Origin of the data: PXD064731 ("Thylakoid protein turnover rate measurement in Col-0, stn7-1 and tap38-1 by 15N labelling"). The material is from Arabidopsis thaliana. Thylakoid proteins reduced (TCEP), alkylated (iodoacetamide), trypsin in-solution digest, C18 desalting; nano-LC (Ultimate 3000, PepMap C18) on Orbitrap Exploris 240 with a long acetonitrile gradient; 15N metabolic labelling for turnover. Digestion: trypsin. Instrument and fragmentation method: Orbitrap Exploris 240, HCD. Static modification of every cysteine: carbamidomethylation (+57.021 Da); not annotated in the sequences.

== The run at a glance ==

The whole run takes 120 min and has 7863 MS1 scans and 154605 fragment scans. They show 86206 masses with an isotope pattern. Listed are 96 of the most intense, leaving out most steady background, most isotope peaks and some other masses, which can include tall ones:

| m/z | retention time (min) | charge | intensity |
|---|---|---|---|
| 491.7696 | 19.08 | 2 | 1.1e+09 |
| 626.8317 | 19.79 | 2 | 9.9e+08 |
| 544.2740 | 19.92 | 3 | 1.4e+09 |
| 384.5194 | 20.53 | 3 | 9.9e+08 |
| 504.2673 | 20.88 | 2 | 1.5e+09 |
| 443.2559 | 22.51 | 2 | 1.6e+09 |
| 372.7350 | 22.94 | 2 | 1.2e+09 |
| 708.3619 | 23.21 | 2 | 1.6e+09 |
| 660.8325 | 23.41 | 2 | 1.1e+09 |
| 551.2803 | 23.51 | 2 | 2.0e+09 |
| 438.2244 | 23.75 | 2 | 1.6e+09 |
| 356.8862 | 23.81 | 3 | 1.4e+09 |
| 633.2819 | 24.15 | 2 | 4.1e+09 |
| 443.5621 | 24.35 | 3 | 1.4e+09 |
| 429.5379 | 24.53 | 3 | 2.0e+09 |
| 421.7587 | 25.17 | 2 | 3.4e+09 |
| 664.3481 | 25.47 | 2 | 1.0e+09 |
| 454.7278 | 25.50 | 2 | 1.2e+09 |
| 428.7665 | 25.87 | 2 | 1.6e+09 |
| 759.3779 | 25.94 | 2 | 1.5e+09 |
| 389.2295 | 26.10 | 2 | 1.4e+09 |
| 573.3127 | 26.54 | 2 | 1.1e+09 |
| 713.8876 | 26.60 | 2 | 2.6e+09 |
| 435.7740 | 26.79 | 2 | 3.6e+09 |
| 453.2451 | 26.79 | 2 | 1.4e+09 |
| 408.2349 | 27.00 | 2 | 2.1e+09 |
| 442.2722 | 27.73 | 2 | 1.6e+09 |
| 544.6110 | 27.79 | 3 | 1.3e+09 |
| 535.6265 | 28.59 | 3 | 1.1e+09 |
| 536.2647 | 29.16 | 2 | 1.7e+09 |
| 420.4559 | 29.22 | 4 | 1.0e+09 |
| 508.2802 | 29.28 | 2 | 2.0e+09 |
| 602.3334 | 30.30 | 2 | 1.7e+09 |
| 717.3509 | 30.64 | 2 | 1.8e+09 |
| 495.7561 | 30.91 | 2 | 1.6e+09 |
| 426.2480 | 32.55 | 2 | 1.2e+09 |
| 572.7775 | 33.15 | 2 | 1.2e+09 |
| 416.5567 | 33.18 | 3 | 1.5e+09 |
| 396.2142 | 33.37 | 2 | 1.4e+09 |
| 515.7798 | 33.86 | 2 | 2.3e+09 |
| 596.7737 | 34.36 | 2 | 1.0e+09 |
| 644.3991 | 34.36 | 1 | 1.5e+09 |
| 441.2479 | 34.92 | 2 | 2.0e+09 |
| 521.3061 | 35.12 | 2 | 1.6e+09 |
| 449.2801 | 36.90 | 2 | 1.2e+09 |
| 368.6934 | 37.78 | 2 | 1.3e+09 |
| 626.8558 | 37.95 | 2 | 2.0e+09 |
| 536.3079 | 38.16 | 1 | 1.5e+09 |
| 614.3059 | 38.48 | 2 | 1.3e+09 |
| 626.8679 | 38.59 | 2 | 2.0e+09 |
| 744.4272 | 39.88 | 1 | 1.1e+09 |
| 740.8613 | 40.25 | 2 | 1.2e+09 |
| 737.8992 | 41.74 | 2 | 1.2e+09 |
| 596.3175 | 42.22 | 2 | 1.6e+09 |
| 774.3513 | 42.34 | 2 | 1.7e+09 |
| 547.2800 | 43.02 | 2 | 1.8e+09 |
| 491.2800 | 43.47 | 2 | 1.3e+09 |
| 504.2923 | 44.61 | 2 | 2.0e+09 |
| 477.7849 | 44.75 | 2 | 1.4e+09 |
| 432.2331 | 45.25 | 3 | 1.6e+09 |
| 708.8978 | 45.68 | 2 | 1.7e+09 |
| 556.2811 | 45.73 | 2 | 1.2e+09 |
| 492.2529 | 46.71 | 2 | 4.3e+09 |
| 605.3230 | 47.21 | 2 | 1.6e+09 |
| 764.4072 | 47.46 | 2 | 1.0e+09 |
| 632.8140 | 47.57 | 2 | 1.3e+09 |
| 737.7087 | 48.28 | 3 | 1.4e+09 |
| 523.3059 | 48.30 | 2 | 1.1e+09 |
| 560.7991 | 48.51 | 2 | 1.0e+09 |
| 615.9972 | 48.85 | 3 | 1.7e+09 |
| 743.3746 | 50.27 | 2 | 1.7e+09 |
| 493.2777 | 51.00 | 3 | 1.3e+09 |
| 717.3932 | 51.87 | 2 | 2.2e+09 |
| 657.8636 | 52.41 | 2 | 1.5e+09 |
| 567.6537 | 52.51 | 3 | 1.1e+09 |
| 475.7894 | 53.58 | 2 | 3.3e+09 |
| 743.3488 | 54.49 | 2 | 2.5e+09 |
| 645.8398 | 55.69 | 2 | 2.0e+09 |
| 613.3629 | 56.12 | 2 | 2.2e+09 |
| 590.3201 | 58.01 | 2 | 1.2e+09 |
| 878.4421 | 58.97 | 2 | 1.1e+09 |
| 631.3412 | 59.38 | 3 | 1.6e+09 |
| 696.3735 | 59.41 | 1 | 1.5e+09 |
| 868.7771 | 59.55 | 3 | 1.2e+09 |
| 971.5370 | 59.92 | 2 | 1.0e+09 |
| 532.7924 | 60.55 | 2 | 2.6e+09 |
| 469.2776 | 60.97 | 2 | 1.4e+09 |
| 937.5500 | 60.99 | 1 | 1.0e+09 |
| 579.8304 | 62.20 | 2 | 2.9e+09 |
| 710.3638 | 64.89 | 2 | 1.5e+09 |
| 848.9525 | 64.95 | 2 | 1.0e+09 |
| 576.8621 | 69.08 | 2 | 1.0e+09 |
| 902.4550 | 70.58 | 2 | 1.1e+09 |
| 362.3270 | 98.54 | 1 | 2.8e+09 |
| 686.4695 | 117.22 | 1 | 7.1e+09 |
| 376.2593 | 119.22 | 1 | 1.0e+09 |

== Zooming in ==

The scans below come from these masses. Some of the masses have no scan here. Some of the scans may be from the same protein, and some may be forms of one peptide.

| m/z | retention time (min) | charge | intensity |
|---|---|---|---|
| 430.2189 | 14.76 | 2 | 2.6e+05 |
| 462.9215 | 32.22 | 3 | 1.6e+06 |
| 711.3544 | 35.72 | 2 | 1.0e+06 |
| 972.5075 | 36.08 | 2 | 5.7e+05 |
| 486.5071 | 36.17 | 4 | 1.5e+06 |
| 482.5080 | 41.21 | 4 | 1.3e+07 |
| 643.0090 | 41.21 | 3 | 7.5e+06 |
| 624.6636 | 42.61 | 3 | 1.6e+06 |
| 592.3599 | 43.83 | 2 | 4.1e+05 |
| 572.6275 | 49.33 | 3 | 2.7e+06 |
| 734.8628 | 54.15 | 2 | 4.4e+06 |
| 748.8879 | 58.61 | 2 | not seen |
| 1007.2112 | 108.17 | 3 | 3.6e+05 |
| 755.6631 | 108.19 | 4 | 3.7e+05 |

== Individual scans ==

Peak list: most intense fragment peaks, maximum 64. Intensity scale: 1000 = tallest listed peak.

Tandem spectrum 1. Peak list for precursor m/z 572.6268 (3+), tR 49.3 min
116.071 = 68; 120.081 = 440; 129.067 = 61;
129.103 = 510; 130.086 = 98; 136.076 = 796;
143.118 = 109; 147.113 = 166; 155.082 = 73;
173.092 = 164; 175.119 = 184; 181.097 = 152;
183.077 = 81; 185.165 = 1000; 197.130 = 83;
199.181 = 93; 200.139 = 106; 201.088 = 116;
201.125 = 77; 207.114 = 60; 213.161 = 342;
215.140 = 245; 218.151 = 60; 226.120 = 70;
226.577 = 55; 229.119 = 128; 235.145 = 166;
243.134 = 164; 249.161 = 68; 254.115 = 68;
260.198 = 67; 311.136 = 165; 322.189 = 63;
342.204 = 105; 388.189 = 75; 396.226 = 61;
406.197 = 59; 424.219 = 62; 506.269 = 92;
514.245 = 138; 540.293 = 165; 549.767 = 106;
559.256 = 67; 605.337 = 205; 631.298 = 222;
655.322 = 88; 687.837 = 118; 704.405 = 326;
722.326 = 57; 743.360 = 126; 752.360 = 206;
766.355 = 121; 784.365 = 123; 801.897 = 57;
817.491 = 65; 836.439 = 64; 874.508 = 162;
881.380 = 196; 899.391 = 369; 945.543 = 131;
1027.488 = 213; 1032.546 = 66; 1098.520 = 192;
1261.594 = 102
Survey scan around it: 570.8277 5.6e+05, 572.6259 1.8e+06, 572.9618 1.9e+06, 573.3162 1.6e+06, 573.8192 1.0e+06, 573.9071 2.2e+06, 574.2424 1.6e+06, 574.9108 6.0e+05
First choice: LVELYAKDEDAFFR - 99%
Matched peaks: 185.165 a2 | 136.076 immonium Y | 120.081 immonium F | 899.391 y7 | 213.161 b2 | 215.140 internal EL-CO | 631.298 y10++ | 1027.488 y8 | 752.360 y12++ | 881.380 y7-H2O | 1098.520 y9 | 175.119 y1 | 540.293 y4 | 243.134 internal EL | 514.245 y8++ | 229.119 internal VE | 743.360 y12-H2O++ | 784.365 y6 | 766.355 y6-H2O | 687.837 y11++ | 200.139 internal AK | 549.767 y9++ | 342.204 b3 | 1261.594 y10 | 655.322 y5 | 201.125 internal VE-CO | 388.189 internal ELY-H2O | 817.491 b7 | 322.189 y2 | 406.197 internal ELY | 801.897 y13++

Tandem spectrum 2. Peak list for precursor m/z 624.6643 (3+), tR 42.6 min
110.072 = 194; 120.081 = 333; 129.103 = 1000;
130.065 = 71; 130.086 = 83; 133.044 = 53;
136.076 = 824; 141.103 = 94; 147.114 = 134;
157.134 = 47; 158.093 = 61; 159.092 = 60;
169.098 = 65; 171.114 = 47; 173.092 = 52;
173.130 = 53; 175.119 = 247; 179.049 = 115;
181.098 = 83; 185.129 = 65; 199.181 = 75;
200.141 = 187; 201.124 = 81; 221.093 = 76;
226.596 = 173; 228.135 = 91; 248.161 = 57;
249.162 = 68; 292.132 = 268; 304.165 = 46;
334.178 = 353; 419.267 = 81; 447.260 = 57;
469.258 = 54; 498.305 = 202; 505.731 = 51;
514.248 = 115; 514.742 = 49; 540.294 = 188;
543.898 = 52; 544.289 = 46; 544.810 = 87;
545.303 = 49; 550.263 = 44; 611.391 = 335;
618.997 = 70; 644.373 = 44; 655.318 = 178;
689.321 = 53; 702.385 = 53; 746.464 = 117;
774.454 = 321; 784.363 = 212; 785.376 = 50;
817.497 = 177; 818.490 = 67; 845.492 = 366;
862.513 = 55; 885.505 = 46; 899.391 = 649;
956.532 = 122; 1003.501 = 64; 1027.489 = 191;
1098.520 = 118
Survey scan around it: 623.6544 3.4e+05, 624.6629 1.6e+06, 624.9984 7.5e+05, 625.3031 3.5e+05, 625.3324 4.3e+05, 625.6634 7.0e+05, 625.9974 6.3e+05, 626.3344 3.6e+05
Compared with scan 1, the neutral mass is about 156.11 Da heavier. The peaks in common include scan 1's y1, y4, y5, y6, y7, y8, y8++ and y9. Moved by the same mass: that scan's b3 to 498.305 (b4 here).
First choice: RLVELYAKDEDAFFR - 99%
Matched peaks: 136.076 immonium Y | 899.391 y7 | 845.492 b7 | 611.391 b5 | 120.081 immonium F | 774.454 b6 | 175.119 y1 | 784.363 y6 | 498.305 b4 | 1027.489 y8 | 540.294 y4 | 200.141 internal AK | 655.318 y5 | 817.497 a7 | 1098.520 y9 | 514.248 y8++ | 544.810 b9++ | 158.093 y1-NH3 | 469.258 y3 | 505.731 y8-NH3++

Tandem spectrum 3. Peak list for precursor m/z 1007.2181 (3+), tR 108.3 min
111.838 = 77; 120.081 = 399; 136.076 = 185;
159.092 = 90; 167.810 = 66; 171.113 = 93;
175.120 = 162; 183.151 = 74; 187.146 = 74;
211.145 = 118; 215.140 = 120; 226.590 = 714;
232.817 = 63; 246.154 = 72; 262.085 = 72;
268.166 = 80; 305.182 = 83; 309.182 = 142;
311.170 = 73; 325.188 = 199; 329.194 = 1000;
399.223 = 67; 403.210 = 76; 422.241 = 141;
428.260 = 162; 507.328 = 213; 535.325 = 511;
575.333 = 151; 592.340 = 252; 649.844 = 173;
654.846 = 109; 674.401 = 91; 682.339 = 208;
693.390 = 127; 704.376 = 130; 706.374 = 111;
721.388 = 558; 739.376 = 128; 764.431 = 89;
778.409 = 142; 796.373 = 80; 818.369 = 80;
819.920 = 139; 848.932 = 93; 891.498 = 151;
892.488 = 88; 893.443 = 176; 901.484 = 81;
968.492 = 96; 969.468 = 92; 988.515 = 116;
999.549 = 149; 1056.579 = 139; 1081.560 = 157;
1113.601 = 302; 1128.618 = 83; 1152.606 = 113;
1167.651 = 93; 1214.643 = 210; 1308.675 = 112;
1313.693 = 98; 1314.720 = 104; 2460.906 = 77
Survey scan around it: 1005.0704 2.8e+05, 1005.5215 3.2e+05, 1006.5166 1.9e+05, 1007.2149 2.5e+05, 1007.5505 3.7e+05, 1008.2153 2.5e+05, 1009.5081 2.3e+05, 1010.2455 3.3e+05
First choice: ITYADLYQLAGVVAVEVTGGPDIVFVPGR - 98%
Matched peaks: 329.194 y3 | 120.081 immonium F | 1113.601 y11 | 1214.643 y12 | 136.076 immonium Y | 428.260 y4 | 175.120 y1 | 1081.560 b9 | 575.333 y5 | 999.549 y9 | 1056.579 y10 | 215.140 b2 | 1152.606 b10 | 1308.675 b12 | 968.492 b8 | 674.401 y6 | 187.146 a2 | 399.223 internal VAVE

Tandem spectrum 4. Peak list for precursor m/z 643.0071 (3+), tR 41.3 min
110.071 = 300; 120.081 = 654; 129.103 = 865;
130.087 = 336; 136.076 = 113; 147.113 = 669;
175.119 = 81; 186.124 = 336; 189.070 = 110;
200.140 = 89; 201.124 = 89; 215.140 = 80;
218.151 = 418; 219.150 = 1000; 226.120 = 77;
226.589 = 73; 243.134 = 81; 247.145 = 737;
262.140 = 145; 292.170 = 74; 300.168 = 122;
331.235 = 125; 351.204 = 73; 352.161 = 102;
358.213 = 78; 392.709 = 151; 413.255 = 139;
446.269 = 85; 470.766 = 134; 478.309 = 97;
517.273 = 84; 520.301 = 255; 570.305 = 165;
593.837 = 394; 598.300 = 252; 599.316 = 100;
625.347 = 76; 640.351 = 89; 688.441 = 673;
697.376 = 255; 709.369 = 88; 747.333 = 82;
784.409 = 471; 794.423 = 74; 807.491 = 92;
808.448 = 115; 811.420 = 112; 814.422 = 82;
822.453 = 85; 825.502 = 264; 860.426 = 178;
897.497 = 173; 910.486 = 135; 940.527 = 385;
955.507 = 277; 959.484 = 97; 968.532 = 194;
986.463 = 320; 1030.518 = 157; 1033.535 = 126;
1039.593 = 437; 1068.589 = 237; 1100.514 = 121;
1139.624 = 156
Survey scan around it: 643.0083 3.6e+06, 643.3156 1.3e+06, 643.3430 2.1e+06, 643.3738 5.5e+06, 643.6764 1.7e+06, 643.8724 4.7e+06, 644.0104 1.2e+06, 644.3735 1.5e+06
First choice: MGLSDKDIVALSGGHTLGR - 99%
Matched peaks: 784.409 y8 | 110.071 immonium H | 697.376 y7 | 968.532 y10 | 860.426 b8 | 897.497 y9 | 1030.518 b10 | 392.709 y8++ | 189.070 b2 | 959.484 b9 | 640.351 y6 | 446.269 y4 | 747.333 b7 | 175.119 y1 | 292.170 y5++

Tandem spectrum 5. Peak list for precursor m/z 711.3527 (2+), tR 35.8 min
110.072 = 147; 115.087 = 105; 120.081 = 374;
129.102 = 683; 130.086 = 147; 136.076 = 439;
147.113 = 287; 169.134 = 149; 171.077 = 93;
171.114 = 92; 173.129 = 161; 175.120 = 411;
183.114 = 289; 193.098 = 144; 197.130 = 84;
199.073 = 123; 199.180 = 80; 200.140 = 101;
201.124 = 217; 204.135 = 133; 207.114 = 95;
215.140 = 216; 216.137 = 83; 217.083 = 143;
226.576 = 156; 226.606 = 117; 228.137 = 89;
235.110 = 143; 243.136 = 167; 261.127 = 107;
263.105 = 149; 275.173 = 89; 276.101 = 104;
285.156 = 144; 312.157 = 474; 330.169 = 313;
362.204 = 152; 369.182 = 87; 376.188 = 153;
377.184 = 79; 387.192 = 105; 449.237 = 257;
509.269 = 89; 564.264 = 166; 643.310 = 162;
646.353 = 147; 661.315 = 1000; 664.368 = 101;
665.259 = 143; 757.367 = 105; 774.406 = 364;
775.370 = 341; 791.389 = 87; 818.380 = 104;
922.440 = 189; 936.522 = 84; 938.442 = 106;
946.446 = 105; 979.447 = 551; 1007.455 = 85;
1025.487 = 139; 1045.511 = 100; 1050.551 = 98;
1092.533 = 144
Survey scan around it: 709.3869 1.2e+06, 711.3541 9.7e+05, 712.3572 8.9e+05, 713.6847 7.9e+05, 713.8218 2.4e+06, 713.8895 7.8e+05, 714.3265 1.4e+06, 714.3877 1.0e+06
First choice: LSELGFNPN(+0.98)SSAGK - 99%
Matched peaks: 661.315 y7 | 129.102 y1-H2O | 979.447 y10 | 312.157 b3-H2O | 120.081 immonium F | 775.370 y8 | 330.169 b3 | 183.114 b2-H2O | 147.113 y1 | 449.237 y5 | 201.124 b2 | 215.140 internal EL-CO | 922.440 y9 | 243.136 internal EL | 564.264 y6 | 643.310 y7-H2O | 173.129 a2 | 362.204 y4 | 130.086 y1-NH3 | 1092.533 y11 | 217.083 internal SE | 204.135 y2 | 199.073 internal SE-H2O | 387.192 internal SELG | 171.114 internal LG | 275.173 y3

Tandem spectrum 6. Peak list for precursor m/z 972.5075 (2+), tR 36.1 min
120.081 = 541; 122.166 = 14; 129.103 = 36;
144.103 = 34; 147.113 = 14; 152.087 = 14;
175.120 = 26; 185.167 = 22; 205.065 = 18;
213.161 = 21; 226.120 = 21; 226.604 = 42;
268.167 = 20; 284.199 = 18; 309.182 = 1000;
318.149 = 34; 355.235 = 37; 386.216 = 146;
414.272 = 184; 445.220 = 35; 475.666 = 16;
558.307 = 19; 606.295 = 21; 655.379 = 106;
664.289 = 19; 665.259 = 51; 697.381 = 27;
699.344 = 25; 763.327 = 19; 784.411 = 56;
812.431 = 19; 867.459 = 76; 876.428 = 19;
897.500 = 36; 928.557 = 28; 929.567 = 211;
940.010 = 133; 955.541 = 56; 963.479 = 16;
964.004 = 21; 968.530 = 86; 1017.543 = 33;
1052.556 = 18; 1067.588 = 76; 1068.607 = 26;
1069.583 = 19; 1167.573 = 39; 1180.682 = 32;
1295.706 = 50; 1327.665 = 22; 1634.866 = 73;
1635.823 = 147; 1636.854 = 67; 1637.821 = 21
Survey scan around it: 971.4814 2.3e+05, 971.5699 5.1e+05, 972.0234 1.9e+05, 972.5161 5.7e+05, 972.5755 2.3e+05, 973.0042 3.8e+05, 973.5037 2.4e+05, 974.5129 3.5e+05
First choice: M(+15.99)GLSDKDIVALSGGHTLGR picked at isotope +1 - 90%
Matched peaks: 940.010 precursor-CH4SO++ | 968.530 y10 | 1067.588 y11 | 784.411 y8 | 1295.706 y13 | 897.500 y9 | 318.149 b3 | 1180.682 y12 | 697.381 y7 | 175.120 y1 | 876.428 b8 | 763.327 b7 | 205.065 b2 | 963.479 precursor-NH3++

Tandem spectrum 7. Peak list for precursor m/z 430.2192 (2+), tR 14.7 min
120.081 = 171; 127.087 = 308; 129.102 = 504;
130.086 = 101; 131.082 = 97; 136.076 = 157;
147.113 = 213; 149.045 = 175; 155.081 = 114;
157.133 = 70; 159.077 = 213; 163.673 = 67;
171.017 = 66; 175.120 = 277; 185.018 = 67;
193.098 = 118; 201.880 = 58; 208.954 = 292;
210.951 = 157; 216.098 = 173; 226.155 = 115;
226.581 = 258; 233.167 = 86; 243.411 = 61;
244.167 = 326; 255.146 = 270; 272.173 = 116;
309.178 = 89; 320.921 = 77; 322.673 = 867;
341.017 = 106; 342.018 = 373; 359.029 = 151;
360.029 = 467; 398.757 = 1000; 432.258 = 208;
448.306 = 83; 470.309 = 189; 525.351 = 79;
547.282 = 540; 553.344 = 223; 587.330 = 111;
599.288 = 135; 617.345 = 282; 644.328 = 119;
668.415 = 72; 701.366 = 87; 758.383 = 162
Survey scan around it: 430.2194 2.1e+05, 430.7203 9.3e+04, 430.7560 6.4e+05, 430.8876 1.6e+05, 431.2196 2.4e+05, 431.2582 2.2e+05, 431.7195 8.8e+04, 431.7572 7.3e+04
First choice: TGGPN(+0.98)GSIR - 98%
Matched peaks: 322.673 y6++ | 547.282 y5 | 175.120 y1 | 159.077 b2 | 432.258 y4 | 216.098 b3 | 758.383 y8 | 131.082 a2 | 701.366 y7

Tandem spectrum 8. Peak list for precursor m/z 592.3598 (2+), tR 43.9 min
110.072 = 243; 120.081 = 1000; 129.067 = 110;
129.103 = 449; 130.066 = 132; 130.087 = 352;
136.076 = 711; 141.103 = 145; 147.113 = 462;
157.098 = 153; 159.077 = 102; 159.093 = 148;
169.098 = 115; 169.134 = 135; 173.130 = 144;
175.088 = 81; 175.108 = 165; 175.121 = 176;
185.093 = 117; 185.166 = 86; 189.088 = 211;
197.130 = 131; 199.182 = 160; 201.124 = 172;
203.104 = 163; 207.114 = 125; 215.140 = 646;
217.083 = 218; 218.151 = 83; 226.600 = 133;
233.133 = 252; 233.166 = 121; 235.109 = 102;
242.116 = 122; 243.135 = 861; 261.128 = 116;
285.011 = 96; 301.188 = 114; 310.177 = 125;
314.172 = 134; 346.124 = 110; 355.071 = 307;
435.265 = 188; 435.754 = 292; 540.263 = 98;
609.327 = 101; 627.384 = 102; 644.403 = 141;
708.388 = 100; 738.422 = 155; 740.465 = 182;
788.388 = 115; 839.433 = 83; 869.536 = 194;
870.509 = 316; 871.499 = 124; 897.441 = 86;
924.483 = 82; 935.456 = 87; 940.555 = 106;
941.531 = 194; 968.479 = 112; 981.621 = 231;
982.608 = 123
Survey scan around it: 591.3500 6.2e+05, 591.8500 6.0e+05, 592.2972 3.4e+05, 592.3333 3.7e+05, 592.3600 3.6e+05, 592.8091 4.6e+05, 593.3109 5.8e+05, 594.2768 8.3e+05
First choice: TTGALINVLGPK - 99%
Matched peaks: 147.113 y1 | 129.103 y1-H2O | 130.087 y1-NH3 | 981.621 y10 | 740.465 y7 | 175.108 a2 | 203.104 b2 | 242.116 b3-H2O | 185.093 b2-H2O | 301.188 y3 | 940.555 b10 | 627.384 y6

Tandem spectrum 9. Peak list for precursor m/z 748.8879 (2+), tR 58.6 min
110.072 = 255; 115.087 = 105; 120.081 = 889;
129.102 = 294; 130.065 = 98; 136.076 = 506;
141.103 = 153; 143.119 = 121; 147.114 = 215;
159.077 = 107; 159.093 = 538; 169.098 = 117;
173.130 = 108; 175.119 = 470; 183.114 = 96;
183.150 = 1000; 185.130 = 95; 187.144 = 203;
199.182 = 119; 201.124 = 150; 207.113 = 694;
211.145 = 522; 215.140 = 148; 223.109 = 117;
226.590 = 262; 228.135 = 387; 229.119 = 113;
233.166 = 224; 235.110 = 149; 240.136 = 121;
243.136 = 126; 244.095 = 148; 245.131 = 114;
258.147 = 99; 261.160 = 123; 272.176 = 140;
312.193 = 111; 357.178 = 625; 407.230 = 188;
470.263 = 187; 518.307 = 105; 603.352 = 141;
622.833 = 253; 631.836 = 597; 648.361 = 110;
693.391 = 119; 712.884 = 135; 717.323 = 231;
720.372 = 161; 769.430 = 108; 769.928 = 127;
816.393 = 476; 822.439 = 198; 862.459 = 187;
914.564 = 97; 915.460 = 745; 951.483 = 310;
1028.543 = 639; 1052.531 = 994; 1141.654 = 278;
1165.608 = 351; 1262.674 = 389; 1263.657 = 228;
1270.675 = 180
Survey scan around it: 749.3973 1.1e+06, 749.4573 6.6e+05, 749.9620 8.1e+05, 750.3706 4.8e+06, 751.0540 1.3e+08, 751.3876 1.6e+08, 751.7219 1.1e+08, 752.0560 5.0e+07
First choice: SFPLTEEEYILR - 99%
Matched peaks: 1052.531 y8 | 120.081 immonium F | 207.113 a2 | 631.836 y10++ | 136.076 immonium Y | 175.119 y1 | 1262.674 y10 | 1165.608 y9 | 951.483 y7 | 622.833 y10-H2O++ | 822.439 y6 | 235.110 b2 | 693.391 y5 | 312.193 internal PLT
Probable co-eluting peptide: INELLVVEYYSR (2+), giving 228.135 b2 | 357.178 b3 | 470.263 b4 | 717.323 y5 | 816.393 y6 | 915.460 y7 | 1028.543 y8 | 1270.675 y10

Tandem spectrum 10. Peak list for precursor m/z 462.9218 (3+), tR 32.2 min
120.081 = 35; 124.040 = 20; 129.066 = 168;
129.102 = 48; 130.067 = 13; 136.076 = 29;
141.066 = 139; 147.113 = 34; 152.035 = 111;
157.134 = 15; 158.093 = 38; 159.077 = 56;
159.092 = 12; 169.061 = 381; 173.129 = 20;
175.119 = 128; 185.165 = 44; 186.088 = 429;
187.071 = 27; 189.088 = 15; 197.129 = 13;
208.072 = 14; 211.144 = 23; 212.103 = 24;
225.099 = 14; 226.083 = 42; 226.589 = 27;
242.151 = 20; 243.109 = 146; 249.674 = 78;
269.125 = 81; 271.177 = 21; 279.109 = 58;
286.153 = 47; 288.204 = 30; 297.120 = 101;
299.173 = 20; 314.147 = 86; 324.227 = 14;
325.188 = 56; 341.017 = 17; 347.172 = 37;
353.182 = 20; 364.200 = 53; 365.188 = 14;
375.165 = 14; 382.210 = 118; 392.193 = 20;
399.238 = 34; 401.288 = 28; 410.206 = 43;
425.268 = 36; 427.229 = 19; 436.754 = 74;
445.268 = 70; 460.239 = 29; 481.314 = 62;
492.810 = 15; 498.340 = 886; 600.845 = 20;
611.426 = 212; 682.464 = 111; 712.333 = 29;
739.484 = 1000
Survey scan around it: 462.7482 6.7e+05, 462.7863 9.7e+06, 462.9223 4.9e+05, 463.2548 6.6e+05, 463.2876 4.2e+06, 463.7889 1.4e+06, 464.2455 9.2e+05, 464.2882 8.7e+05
First choice: GESEGLLKLPTDK - 90%
Matched peaks: 169.061 b2-H2O | 159.077 a2 | 129.102 y1-H2O | 147.113 y1 | 399.238 y7-NH3++ | 460.239 y4 | 187.071 b2 | 600.845 y11++ | 492.810 y9++
Probable co-eluting peptide: GQGAIPLIR (2+), giving 175.119 y1 | 186.088 b2 | 243.109 b3 | 288.204 y2 | 314.147 b4 | 401.288 y3 | 427.229 b5 | 498.340 y4 | 611.426 y5 | 682.464 y6 | 739.484 y7

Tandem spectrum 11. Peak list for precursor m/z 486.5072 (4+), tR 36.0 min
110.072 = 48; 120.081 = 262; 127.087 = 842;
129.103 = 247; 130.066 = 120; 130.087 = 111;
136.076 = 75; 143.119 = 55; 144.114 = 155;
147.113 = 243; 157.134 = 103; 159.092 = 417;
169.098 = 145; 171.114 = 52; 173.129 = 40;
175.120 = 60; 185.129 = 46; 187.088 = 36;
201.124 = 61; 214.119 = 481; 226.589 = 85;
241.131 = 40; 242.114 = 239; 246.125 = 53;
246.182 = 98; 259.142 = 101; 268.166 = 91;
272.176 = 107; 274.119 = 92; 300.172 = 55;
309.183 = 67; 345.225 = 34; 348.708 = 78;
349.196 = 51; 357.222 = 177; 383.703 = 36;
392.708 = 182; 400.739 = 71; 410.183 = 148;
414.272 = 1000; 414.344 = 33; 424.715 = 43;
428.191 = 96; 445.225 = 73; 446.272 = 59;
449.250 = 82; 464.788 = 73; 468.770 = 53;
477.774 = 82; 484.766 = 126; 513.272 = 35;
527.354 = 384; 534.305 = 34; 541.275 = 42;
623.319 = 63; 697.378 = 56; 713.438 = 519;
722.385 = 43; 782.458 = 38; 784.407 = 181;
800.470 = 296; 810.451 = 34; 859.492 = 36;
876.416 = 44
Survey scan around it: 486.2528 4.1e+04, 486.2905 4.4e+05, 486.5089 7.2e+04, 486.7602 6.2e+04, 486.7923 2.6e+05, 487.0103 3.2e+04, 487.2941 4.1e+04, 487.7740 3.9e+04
Against scan 4, the neutral mass is about 16.00 Da heavier. The peaks in common include scan 4's y1, y4, y7, y8 and y8++. Shifted by that mass: that scan's b8 to 876.416.
First choice: M(+15.99)GLSDKDIVALSGGHTLGR - 99%
Matched peaks: 214.119 y6+++ | 392.708 y8++ | 784.407 y8 | 484.766 y10++ | 449.250 y9++ | 623.319 y6-NH3 | 175.120 y1 | 446.272 y4 | 697.378 y7 | 349.196 y7++ | 110.072 immonium H | 876.416 b8 | 383.703 y8-H2O++ | 345.225 y3 | 534.305 y11++

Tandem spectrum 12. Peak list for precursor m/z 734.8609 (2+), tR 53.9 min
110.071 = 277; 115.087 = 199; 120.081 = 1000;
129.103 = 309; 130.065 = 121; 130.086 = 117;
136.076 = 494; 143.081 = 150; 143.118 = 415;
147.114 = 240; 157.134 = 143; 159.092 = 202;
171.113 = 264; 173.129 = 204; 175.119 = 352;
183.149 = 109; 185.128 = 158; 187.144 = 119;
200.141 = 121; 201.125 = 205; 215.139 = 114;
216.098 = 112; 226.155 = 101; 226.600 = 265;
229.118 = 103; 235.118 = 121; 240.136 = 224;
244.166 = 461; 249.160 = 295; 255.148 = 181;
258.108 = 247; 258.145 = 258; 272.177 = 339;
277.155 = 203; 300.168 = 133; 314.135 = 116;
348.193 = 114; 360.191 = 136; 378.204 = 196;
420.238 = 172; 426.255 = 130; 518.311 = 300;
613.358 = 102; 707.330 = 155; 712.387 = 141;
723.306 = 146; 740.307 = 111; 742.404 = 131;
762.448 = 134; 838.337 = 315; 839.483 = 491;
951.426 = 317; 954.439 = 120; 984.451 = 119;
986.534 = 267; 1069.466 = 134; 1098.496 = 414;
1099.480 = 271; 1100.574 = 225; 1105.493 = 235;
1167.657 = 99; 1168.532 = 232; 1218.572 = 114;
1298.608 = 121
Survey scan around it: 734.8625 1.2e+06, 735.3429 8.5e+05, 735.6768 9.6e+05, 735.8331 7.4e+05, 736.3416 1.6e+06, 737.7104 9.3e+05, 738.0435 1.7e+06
First choice: AVSIFIDMDSTGGR - 99%
Matched peaks: 120.081 immonium F | 143.118 a2 | 1098.496 y10 | 175.119 y1 | 951.426 y9 | 838.337 y8 | 171.113 b2 | 258.145 b3 | 240.136 b3-H2O | 723.306 y7 | 1298.608 y12 | 348.193 internal SIF | 216.098 internal TGG

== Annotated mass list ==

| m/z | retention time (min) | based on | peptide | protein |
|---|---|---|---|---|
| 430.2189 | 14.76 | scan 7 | TGGPN(+0.98)GSIR | APX3 |
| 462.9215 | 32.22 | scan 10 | GESEGLLKLPTDK | APX3 |
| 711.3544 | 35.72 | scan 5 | LSELGFNPN(+0.98)SSAGK | APX3 |
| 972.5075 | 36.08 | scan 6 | M(+15.99)GLSDKDIVALSGGHTLGR picked at isotope +1 | APX3 |
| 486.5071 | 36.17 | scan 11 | M(+15.99)GLSDKDIVALSGGHTLGR | APX3 |
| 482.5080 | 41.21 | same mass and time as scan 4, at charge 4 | MGLSDKDIVALSGGHTLGR | APX3 |
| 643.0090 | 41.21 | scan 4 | MGLSDKDIVALSGGHTLGR | APX3 |
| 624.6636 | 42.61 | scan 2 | RLVELYAKDEDAFFR | APX3 |
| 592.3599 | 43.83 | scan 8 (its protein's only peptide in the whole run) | TTGALINVLGPK | hypothetical protein (A0A7G2EIX0) (rests on one peptide) |
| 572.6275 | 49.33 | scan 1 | LVELYAKDEDAFFR | APX3 |
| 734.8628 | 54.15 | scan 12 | AVSIFIDMDSTGGR | Uncharacterized protein (Q9LT18) |
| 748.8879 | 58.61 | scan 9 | SFPLTEEEYILR | Uncharacterized protein (Q9LT18) |
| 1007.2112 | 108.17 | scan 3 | ITYADLYQLAGVVAVEVTGGPDIVFVPGR | APX3 |
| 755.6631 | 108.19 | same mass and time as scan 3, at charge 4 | ITYADLYQLAGVVAVEVTGGPDIVFVPGR | APX3 |

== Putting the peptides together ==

- Scans 1, 2, 3, 4, 5, 6, 7, 10 and 11: 7 peptides of L-ascorbate peroxidase 3 (APX3, Q42564). These scans cover residues 51-59, 89-117, 146-164, 194-206, 216-230 and 239-252 of its 287 residues.
- Scans 9 and 12: 2 peptides of Uncharacterized protein (Q9LT18). These scans cover residues 168-179 and 212-225 of its 232 residues.